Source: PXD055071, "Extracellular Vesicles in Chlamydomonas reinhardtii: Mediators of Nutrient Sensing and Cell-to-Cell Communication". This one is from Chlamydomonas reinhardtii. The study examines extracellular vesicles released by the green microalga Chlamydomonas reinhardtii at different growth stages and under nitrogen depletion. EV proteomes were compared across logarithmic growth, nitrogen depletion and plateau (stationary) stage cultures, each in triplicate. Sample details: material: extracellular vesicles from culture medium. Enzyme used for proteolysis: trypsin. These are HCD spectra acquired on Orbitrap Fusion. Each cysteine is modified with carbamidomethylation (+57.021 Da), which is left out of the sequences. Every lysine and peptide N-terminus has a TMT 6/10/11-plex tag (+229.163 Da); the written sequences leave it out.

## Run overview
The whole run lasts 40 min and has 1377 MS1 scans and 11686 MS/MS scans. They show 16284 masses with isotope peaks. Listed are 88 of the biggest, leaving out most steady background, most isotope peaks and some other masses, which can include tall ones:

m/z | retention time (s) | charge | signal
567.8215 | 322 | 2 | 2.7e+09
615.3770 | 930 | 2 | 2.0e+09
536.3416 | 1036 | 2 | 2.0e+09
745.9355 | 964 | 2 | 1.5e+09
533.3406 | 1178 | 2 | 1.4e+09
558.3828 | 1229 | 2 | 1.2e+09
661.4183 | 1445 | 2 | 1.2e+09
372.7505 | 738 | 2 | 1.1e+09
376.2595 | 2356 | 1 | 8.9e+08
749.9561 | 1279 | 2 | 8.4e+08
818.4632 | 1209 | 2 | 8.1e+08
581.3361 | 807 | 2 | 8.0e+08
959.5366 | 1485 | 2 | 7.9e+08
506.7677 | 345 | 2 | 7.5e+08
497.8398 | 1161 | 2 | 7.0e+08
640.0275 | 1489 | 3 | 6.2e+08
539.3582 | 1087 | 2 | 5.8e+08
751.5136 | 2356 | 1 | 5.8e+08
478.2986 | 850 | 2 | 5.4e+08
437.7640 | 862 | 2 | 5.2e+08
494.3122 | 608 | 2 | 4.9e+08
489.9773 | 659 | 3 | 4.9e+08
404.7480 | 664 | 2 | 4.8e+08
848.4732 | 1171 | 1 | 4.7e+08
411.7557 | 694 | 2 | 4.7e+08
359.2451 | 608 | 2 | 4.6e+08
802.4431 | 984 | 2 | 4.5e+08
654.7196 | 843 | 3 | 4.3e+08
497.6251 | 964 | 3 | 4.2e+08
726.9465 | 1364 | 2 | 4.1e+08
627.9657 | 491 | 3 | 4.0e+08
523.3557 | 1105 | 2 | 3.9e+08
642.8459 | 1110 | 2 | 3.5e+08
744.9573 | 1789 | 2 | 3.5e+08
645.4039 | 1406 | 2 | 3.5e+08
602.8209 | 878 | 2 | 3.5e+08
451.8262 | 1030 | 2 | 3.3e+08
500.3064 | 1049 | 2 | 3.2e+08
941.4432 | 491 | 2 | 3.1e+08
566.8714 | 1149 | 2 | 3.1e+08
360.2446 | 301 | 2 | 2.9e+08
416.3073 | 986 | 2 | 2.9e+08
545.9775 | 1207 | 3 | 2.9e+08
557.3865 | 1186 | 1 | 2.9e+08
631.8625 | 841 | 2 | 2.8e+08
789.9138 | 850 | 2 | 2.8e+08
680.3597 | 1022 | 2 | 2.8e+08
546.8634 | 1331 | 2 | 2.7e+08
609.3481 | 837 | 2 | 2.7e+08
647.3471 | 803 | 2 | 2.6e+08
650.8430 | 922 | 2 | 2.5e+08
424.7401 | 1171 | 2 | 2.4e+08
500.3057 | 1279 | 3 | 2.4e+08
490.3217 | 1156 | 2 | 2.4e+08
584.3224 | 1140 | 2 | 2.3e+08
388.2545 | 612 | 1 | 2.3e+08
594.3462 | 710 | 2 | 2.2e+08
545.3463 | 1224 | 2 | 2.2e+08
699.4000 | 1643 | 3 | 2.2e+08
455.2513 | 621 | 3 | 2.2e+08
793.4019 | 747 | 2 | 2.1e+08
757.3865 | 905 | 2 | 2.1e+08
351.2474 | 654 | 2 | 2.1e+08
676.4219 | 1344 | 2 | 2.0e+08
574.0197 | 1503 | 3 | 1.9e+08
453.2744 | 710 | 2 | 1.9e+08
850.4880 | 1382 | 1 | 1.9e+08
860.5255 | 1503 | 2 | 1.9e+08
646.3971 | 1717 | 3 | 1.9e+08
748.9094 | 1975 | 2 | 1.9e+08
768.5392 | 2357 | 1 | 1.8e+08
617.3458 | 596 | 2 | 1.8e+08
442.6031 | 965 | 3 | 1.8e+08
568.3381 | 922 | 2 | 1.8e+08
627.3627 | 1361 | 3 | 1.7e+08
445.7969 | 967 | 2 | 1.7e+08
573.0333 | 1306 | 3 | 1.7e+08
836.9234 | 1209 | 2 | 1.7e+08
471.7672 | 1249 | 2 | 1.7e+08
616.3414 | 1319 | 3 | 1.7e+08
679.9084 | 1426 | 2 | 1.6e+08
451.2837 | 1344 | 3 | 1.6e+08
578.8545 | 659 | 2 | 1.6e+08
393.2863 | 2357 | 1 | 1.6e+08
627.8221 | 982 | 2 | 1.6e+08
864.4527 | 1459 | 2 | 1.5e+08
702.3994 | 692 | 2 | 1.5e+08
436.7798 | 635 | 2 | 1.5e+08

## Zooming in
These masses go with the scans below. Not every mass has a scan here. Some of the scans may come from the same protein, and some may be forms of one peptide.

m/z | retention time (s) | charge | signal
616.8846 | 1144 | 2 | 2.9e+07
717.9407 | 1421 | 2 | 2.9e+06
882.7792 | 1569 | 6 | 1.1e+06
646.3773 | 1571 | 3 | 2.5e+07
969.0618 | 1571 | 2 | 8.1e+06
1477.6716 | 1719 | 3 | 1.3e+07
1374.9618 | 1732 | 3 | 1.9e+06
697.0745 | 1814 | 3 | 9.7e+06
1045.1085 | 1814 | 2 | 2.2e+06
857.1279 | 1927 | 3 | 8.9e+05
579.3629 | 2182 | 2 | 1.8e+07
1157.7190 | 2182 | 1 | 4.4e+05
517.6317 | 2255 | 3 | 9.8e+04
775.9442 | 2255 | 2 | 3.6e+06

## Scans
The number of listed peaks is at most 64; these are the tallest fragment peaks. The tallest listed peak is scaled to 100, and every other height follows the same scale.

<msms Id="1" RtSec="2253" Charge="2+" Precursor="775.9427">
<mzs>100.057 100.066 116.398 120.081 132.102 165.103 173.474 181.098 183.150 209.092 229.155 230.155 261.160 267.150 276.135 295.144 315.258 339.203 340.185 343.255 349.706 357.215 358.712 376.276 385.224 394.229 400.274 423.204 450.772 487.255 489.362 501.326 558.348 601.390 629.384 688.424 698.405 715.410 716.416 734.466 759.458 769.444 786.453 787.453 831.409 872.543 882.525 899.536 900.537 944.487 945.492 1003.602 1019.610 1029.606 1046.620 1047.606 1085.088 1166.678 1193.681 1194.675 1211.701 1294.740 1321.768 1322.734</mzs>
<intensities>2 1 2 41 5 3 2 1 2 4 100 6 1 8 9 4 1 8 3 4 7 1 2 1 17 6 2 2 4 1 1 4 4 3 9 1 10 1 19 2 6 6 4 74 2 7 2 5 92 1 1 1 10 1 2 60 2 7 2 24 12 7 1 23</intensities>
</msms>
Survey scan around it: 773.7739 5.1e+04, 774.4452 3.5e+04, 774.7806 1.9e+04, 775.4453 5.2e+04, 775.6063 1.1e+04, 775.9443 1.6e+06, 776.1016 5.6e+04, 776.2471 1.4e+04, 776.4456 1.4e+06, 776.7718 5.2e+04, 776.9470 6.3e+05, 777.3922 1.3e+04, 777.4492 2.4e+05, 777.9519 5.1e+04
Likeliest peptide: LGTGASALFFQPL 99%
Protein: Uncharacterized protein (CHLRE_09g392867v5, A0A2K3DCH9)
Annotation:
132.102  y1
229.155  y2
357.215  y3
343.255  b1
400.274  b2
501.326  b3
558.348  b4
629.384  b5
716.416  b6
787.453  b7
900.537  b8
1047.606  b9
1194.675  b10
1322.734  b11
339.203  y3-H2O
340.185  y3-NH3
487.255  y4-NH3
698.405  b6-H2O
769.444  b7-H2O
882.525  b8-H2O
315.258  a1
601.390  a5
688.424  a6
759.458  a7
872.543  a8
1019.610  a9
1166.678  a10
1294.740  a11
261.160  int. LF
267.150  int. FF-CO
276.135  int. FQ
295.144  int. FF
423.204  int. FFQ
120.081  immonium F

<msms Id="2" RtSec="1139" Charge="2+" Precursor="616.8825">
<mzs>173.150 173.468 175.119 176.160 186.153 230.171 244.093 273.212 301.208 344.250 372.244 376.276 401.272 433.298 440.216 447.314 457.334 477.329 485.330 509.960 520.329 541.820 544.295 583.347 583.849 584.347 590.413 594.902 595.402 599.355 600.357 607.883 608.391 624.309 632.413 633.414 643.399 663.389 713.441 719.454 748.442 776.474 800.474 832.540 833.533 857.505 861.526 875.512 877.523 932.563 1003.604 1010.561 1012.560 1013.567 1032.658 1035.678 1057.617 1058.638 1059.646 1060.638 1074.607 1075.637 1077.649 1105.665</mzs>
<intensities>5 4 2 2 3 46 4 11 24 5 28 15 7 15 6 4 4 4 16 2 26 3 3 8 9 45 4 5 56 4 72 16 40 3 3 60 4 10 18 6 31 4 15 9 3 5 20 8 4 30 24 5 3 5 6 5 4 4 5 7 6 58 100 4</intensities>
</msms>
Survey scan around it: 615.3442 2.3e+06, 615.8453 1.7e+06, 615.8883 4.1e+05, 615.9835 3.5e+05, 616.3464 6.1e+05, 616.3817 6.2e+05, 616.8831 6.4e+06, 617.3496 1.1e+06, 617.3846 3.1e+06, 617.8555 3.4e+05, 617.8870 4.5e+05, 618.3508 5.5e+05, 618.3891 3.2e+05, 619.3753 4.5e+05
Likeliest peptide: AALDLSGK 99%
Protein: Uncharacterized protein (CHLRE_09g392867v5, A0A2K3DCH9)
Annotation:
376.276  y1
433.298  y2
520.329  y3
633.414  y4
748.442  y5
861.526  y6
932.563  y7
301.208  b1
372.244  b2
485.330  b3
600.357  b4
713.441  b5
800.474  b6
273.212  a1
344.250  a2
457.334  a3
607.883  precursor-H2O²⁺
230.171  cleaved tag

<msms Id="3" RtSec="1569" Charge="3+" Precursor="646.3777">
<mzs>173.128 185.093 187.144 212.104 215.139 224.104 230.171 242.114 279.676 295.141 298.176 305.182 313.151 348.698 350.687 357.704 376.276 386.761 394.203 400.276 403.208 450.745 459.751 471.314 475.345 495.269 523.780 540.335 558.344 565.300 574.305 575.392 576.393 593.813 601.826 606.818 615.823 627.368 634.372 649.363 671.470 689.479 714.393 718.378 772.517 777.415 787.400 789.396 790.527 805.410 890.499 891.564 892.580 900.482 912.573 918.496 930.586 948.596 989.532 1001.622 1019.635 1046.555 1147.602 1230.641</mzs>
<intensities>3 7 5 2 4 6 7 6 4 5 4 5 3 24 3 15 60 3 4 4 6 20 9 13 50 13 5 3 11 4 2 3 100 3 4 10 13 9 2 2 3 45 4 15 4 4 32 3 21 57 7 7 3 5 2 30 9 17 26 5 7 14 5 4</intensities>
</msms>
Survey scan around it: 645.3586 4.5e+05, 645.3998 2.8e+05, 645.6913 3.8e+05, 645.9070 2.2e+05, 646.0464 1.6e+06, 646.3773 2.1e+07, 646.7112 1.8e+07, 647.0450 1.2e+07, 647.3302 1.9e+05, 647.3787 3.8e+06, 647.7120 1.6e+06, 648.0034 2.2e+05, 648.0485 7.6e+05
Likeliest peptide: GLASCSLAGTTLTVK 99%
Protein: Uncharacterized protein (CHLRE_09g392867v5, A0A2K3DCH9)
Annotation:
376.276  y1
475.345  y2
576.393  y3
689.479  y4
790.527  y5
948.596  y7
1019.635  y8
400.276  b2
471.314  b3
558.344  b4
718.378  b5
805.410  b6
918.496  b7
989.532  b8
1046.555  b9
1147.602  b10
671.470  y4-H2O
772.517  y5-H2O
386.761  y5-H2O²⁺
930.586  y7-H2O
1001.622  y8-H2O
540.335  b4-H2O
787.400  b6-H2O
900.482  b7-H2O
1230.641  b11-H2O
777.415  a6
890.499  a7
187.144  int. TL-CO
215.139  int. TL
230.171  cleaved tag

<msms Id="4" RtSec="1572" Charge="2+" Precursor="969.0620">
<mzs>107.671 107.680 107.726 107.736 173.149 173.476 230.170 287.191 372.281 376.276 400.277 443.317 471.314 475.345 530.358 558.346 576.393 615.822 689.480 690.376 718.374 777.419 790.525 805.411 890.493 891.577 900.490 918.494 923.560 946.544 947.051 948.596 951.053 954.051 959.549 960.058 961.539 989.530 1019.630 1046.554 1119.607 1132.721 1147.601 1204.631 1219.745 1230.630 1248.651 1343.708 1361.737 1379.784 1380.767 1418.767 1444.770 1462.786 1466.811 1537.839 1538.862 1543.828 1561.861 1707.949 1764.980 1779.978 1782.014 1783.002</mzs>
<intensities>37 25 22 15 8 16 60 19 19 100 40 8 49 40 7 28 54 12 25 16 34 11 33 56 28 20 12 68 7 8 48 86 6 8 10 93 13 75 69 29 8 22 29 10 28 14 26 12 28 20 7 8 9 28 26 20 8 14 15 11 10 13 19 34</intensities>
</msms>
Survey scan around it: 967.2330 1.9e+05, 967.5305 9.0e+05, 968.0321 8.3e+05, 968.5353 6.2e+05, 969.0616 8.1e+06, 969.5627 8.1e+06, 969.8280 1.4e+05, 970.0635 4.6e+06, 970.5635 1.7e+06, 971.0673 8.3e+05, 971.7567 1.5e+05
Same neutral mass as scan 3, in a different charge state and at about the same time. Recurring here: scan 3's b10, y1, y2, y3, y4, y5, y7 and y8.
Likeliest peptide: GLASCSLAGTTLTVK 99%
Protein: Uncharacterized protein (CHLRE_09g392867v5, A0A2K3DCH9)
Annotation:
376.276  y1
475.345  y2
576.393  y3
689.480  y4
790.525  y5
891.577  y6
948.596  y7
1019.630  y8
1132.721  y9
1219.745  y10
1379.784  y11
1466.811  y12
1537.839  y13
287.191  b1
400.277  b2
471.314  b3
558.346  b4
718.374  b5
805.411  b6
918.494  b7
989.530  b8
1046.554  b9
1147.601  b10
1248.651  b11
1361.737  b12
1462.786  b13
1561.861  b14
900.490  b7-H2O
1230.630  b11-H2O
1343.708  b12-H2O
1444.770  b13-H2O
1543.828  b14-H2O
372.281  a2
443.317  a3
777.419  a6
961.539  a8
1119.607  a10
960.058  precursor-H2O²⁺
230.170  cleaved tag

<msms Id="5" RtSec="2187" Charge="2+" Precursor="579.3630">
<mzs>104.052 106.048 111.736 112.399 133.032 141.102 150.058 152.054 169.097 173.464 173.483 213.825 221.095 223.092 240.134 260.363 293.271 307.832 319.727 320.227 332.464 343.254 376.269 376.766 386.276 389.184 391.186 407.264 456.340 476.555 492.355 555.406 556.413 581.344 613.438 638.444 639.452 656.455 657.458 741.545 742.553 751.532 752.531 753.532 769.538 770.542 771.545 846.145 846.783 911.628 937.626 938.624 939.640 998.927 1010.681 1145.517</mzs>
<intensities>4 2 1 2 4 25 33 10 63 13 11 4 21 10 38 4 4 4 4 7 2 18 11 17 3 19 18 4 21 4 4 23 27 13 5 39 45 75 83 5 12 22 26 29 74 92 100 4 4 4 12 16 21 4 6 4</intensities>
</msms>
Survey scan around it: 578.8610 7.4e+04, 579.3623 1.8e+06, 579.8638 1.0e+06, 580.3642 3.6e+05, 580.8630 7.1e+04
Likeliest peptide: LLVTLPAAM 99%
Protein: Uncharacterized protein (CHLRE_09g392867v5, A0A2K3DCH9)
Annotation:
150.058  y1
221.095  y2
389.184  y4
343.254  b1
456.340  b2
555.406  b3
656.455  b4
769.538  b5
937.626  b7
638.444  b4-H2O
751.532  b5-H2O
741.545  a5
240.134  int. PAA
104.052  immonium M

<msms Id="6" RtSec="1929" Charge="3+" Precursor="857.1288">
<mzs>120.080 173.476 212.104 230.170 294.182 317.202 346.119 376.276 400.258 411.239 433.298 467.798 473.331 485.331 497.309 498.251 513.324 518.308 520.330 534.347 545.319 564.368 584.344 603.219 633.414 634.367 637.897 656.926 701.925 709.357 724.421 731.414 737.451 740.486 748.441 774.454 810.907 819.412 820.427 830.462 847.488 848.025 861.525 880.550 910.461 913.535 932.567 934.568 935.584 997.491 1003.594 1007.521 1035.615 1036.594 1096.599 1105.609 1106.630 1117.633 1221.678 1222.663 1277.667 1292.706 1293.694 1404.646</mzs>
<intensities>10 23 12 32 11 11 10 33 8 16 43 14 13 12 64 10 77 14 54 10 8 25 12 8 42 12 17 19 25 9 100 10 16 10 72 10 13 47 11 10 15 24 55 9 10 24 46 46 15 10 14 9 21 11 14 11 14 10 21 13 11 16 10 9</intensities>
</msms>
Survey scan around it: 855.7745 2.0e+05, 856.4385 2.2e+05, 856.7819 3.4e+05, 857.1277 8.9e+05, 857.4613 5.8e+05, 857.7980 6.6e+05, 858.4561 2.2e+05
Compared with scan 2, the neutral mass is about 1336.61 Da heavier. The peaks in common include scan 2's y1, y2, y3, y4, y5, y6 and y7.
Likeliest peptide: SPVPNPLTADACNAALDLSGK 99%
Protein: Uncharacterized protein (CHLRE_09g392867v5, A0A2K3DCH9)
Annotation:
376.276  y1
433.298  y2
520.330  y3
633.414  y4
748.441  y5
861.525  y6
932.567  y7
1003.594  y8
1117.633  y9
1277.667  y10
317.202  b1
513.324  b3
724.421  b5
1221.678  b10
1292.706  b11
731.414  y5-NH3
485.331  a3
212.104  int. PN
294.182  int. PVP
346.119  int. ACN
230.170  cleaved tag

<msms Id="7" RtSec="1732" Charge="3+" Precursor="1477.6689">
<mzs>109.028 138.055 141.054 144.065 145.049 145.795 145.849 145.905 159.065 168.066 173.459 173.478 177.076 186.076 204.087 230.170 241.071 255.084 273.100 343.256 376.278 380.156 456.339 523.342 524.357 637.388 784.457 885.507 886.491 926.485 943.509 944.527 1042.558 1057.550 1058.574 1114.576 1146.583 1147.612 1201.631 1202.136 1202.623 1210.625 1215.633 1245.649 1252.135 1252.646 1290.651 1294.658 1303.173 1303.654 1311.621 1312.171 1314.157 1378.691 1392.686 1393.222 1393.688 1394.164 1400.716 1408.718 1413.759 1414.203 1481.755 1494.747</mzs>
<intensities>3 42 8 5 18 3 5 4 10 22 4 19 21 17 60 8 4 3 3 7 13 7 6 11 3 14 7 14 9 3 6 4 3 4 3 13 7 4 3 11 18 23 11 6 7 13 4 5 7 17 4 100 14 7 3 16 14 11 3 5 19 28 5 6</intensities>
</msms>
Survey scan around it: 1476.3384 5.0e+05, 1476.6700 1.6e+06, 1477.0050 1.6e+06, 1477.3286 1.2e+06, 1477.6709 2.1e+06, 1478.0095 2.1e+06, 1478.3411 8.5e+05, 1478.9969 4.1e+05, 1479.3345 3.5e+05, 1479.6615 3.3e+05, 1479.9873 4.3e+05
Likeliest peptide: LLGNNSDVYTGGDTFNFK plus an N-glycan near 2011 Da; its composition is open 90%
Protein: Uncharacterized protein (CHLRE_09g392867v5, A0A2K3DCH9)
Annotation:
376.278  y1
523.342  y2
637.388  y3
784.457  y4
885.507  y5
1057.550  y7
1114.576  y8
1215.633  y9
1378.691  y10
343.256  b1
456.339  b2
943.509  b7
926.485  b7-NH3
138.055  ox HexNAc fragment
144.065  ox HexNAc fragment
168.066  ox HexNAc-2H2O
186.076  ox HexNAc-H2O
204.087  ox HexNAc
1210.625  Y0²⁺
1312.171  Y1²⁺
1494.747  Y3²⁺
230.170  cleaved tag

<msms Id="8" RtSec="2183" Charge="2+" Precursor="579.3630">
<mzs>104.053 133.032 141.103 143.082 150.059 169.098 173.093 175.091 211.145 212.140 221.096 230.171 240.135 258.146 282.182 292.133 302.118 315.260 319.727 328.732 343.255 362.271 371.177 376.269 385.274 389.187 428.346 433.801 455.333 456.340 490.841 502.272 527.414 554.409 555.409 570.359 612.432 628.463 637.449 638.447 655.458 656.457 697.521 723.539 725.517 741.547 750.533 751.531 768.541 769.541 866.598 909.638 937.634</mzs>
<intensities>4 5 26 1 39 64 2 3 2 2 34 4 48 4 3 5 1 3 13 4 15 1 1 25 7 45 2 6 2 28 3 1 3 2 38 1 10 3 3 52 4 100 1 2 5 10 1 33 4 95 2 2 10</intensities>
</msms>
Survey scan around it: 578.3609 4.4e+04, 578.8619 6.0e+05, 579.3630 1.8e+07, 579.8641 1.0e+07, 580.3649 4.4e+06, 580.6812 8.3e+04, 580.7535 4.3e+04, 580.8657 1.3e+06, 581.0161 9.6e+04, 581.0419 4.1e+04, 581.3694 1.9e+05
The same precursor as scan 5 and at about the same time. Shared peaks include scan 5's b2, b3, b4, b5, b7, y1, y2 and y4.
Likeliest peptide: LLVTLPAAM 99%
Protein: Uncharacterized protein (CHLRE_09g392867v5, A0A2K3DCH9)
Annotation:
150.059  y1
221.096  y2
292.133  y3
389.187  y4
502.272  y5
343.255  b1
456.340  b2
555.409  b3
656.457  b4
769.541  b5
866.598  b6
937.634  b7
371.177  y4-H2O
638.447  b4-H2O
751.531  b5-H2O
315.260  a1
428.346  a2
527.414  a3
628.463  a4
741.547  a5
909.638  a7
570.359  precursor-H2O²⁺
141.103  int. PA-CO
143.082  int. AA
169.098  int. PA
211.145  int. LP
240.135  int. PAA
282.182  int. LPA
104.053  immonium M
230.171  cleaved tag

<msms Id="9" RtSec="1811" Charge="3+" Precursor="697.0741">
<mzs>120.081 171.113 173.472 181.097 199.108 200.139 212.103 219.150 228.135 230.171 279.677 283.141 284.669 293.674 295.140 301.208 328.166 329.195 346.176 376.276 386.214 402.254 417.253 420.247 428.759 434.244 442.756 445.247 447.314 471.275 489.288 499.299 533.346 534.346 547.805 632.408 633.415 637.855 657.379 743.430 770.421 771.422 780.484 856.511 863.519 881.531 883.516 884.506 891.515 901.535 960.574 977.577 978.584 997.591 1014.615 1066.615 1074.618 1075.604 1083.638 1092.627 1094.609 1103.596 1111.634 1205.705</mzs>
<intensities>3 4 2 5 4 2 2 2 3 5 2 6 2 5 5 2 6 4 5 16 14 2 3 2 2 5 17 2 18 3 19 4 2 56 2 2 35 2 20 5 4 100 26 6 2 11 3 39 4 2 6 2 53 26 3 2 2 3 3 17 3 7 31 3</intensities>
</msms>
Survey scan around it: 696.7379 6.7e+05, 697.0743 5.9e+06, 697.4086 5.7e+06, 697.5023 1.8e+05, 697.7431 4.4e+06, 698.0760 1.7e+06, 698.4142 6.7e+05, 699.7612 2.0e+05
Likeliest peptide: ATSPANILNPTFVSAK 99%
Protein: Uncharacterized protein (CHLRE_09g392867v5, A0A2K3DCH9)
Annotation:
376.276  y1
447.314  y2
534.346  y3
633.415  y4
780.484  y5
881.531  y6
978.584  y7
1092.627  y8
1205.705  y9
301.208  b1
402.254  b2
489.288  b3
657.379  b5
771.422  b6
884.506  b7
997.591  b8
1111.634  b9
863.519  y6-H2O
960.574  y7-H2O
1074.618  y8-H2O
1075.604  y8-NH3
743.430  y12-H2O²⁺
471.275  b3-H2O
1094.609  b9-NH3
856.511  a7
1083.638  a9
171.113  int. PT-CO
181.097  int. PT-H2O
199.108  int. PT
200.139  int. NI-CO
212.103  int. NP
228.135  int. NI
283.141  int. PAN
328.166  int. PTF-H2O
346.176  int. PTF
445.247  int. PTFV
120.081  immonium F
230.171  cleaved tag

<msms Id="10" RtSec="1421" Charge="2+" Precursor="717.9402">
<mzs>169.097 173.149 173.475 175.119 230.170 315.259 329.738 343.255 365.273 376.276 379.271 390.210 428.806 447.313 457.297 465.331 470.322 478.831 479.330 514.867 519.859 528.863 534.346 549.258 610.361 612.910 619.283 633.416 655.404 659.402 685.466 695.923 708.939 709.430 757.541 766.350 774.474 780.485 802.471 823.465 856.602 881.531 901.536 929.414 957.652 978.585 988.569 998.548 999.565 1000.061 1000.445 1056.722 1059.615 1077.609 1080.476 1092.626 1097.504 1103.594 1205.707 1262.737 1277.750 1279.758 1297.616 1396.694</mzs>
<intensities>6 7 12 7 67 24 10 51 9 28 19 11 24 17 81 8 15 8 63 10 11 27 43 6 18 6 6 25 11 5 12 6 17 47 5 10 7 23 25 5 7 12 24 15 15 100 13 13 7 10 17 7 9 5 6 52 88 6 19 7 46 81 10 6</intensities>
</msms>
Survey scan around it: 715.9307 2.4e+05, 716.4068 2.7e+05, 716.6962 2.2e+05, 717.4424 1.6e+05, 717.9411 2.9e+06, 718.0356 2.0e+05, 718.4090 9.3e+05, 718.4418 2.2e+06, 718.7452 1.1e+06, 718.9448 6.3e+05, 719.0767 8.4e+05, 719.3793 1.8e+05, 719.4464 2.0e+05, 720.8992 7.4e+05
Against scan 9, this peptide measures about 654.33 Da lighter. Recurring here: that scan's y1, y2, y3, y4, y5, y6, y7 and y8. Moved by the same mass: that scan's b8 to 343.255 (b1 here), b9 to 457.297 (b2 here).
Likeliest peptide: LNPTFVSAK 99%
Protein: Uncharacterized protein (CHLRE_09g392867v5, A0A2K3DCH9)
Annotation:
376.276  y1
447.313  y2
534.346  y3
633.416  y4
780.485  y5
881.531  y6
978.585  y7
1092.626  y8
343.255  b1
457.297  b2
655.404  b4
802.471  b5
901.536  b6
988.569  b7
1059.615  b8
315.259  a1
774.474  a5
708.939  precursor-H2O²⁺
709.430  precursor-NH3²⁺
230.170  cleaved tag

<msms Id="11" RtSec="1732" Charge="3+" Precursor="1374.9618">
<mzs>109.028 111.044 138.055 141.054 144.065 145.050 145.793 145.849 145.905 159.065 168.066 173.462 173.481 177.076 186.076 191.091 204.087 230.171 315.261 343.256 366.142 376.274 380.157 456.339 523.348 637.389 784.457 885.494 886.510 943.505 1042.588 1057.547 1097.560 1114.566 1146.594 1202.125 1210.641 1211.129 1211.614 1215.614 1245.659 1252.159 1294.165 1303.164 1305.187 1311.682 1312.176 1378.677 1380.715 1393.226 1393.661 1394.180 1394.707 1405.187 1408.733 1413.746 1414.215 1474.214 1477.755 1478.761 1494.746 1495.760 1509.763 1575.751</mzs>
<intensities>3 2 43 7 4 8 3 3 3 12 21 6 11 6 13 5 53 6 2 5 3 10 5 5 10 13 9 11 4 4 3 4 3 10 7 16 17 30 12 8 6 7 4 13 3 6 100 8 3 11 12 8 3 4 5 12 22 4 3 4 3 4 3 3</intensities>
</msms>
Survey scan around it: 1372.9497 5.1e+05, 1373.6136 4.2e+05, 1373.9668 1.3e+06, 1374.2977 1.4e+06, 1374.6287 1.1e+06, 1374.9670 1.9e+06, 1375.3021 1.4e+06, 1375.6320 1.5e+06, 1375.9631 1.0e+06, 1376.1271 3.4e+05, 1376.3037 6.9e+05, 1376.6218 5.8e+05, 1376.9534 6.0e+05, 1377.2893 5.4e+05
Likeliest peptide: LLGNNSDVYTGGDTFNFK with an N-glycan of about 1703 Da, composition not settled 90%
Protein: Uncharacterized protein (CHLRE_09g392867v5, A0A2K3DCH9)
Annotation:
376.274  y1
523.348  y2
637.389  y3
784.457  y4
885.494  y5
1057.547  y7
1114.566  y8
1215.614  y9
1378.677  y10
1477.755  y11
343.256  b1
456.339  b2
943.505  b7
1042.588  b8
1097.560  y8-NH3
1575.751  y12-NH3
315.261  a1
138.055  ox HexNAc fragment
144.065  ox HexNAc fragment
168.066  ox HexNAc-2H2O
186.076  ox HexNAc-H2O
204.087  ox HexNAc
366.142  ox HexHexNAc
1210.641  Y0²⁺
1312.176  Y1²⁺
1494.746  Y3²⁺
230.171  cleaved tag
1478.761  y11 M+1

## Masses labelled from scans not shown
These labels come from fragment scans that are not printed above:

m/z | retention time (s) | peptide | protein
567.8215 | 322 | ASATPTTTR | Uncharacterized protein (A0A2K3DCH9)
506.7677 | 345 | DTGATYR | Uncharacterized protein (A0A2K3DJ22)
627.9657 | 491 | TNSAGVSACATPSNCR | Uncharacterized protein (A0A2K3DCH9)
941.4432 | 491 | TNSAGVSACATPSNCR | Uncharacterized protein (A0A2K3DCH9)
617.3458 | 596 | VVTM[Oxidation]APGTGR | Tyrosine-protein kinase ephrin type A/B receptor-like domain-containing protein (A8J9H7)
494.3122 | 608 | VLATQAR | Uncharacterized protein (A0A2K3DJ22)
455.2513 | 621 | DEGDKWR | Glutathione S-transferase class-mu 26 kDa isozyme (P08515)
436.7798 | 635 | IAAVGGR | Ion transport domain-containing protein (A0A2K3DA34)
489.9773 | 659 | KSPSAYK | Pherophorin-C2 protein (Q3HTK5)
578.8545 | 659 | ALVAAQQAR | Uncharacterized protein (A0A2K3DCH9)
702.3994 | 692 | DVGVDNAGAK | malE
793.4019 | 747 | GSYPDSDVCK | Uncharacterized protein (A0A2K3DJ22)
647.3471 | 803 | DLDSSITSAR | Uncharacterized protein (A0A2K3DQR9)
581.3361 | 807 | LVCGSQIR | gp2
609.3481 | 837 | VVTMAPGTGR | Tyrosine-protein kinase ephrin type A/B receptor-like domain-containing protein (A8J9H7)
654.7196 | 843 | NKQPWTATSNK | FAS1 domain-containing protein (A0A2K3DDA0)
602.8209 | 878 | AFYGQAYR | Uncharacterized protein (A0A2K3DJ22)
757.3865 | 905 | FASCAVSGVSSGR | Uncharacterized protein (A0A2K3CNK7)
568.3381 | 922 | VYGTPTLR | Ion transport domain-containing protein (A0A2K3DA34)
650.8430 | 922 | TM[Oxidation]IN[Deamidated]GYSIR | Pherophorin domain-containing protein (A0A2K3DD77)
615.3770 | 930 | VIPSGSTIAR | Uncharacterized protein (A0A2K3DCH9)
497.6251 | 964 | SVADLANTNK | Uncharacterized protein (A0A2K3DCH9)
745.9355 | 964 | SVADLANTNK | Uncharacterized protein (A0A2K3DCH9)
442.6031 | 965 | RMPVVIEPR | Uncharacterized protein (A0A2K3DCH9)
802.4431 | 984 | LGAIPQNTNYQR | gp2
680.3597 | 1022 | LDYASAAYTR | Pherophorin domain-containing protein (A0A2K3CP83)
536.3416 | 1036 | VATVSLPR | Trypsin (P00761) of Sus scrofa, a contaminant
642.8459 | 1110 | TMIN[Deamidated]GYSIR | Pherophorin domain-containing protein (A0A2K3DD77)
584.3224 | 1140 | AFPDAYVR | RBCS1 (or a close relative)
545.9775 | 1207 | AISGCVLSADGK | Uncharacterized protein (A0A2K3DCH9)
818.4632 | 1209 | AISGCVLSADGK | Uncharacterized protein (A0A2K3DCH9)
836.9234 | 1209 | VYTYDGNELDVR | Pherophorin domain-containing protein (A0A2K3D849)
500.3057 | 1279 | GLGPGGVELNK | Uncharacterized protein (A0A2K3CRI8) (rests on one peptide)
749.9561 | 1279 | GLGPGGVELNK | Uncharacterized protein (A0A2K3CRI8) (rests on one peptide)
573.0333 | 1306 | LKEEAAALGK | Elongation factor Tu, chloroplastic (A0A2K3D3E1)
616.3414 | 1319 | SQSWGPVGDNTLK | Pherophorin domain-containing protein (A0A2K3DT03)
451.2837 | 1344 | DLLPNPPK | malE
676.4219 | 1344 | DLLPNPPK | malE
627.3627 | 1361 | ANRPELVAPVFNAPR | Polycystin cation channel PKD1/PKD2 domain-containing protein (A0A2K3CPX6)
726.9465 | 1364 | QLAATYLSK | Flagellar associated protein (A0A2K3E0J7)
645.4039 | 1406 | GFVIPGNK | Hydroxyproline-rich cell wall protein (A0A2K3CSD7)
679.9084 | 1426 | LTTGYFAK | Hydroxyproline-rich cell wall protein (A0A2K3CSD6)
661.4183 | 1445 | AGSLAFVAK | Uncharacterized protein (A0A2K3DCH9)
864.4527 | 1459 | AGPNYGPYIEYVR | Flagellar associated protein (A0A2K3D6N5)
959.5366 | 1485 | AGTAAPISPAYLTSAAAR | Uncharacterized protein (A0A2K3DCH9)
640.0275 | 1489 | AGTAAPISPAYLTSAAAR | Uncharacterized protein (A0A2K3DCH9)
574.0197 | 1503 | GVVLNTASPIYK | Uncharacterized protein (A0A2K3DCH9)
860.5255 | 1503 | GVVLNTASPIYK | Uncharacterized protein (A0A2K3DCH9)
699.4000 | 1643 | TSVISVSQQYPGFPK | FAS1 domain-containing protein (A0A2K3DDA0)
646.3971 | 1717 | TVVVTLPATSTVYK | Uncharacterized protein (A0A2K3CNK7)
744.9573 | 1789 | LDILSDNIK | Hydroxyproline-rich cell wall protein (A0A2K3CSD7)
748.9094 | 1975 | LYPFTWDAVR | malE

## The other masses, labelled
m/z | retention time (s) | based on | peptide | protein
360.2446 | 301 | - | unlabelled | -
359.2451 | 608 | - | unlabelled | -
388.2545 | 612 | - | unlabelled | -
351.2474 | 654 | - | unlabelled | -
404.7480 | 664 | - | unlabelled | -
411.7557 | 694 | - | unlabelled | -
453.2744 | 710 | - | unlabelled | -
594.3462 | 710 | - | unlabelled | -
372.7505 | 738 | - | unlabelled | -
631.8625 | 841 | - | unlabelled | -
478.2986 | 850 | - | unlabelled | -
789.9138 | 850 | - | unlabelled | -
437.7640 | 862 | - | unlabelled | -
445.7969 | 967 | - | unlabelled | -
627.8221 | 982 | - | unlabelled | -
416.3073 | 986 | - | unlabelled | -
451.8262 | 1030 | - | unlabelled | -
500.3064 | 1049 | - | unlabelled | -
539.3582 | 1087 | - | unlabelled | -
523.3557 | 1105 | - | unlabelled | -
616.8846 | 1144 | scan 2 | AALDLSGK | Uncharacterized protein (A0A2K3DCH9)
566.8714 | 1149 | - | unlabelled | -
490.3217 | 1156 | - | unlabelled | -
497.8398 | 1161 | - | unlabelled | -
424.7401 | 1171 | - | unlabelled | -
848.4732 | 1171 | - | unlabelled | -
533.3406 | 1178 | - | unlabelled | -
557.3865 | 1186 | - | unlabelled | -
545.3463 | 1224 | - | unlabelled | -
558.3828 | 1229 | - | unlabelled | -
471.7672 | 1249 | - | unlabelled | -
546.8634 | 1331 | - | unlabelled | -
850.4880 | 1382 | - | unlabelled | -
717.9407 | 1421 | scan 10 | LNPTFVSAK | Uncharacterized protein (A0A2K3DCH9)
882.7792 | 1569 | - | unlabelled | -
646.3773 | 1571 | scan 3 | GLASCSLAGTTLTVK | Uncharacterized protein (A0A2K3DCH9)
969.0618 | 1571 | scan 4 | GLASCSLAGTTLTVK | Uncharacterized protein (A0A2K3DCH9)
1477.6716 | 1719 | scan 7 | LLGNNSDVYTGGDTFNFK carrying about 2011 Da of N-glycan of unsettled composition | Uncharacterized protein (A0A2K3DCH9)
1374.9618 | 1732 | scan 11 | LLGNNSDVYTGGDTFNFK plus an N-glycan near 1703 Da; its composition is open | Uncharacterized protein (A0A2K3DCH9)
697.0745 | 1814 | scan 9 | ATSPANILNPTFVSAK | Uncharacterized protein (A0A2K3DCH9)
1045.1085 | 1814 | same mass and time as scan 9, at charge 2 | ATSPANILNPTFVSAK | Uncharacterized protein (A0A2K3DCH9)
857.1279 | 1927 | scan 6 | SPVPNPLTADACNAALDLSGK | Uncharacterized protein (A0A2K3DCH9)
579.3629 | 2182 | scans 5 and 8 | LLVTLPAAM | Uncharacterized protein (A0A2K3DCH9)
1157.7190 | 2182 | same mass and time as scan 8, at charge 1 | LLVTLPAAM | Uncharacterized protein (A0A2K3DCH9)
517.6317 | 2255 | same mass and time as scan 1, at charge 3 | LGTGASALFFQPL | Uncharacterized protein (A0A2K3DCH9)
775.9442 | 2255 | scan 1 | LGTGASALFFQPL | Uncharacterized protein (A0A2K3DCH9)
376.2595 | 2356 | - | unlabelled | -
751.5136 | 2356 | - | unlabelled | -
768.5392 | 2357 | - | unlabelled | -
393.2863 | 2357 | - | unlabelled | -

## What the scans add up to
- Scans 1, 2, 3, 4, 5, 6, 7, 8, 9, 10 and 11: 8 peptides of Uncharacterized protein (CHLRE_09g392867v5, A0A2K3DCH9). These scans cover residues 939-947, 949-969, 1008-1036 and 1195-1227 of its 4389 residues.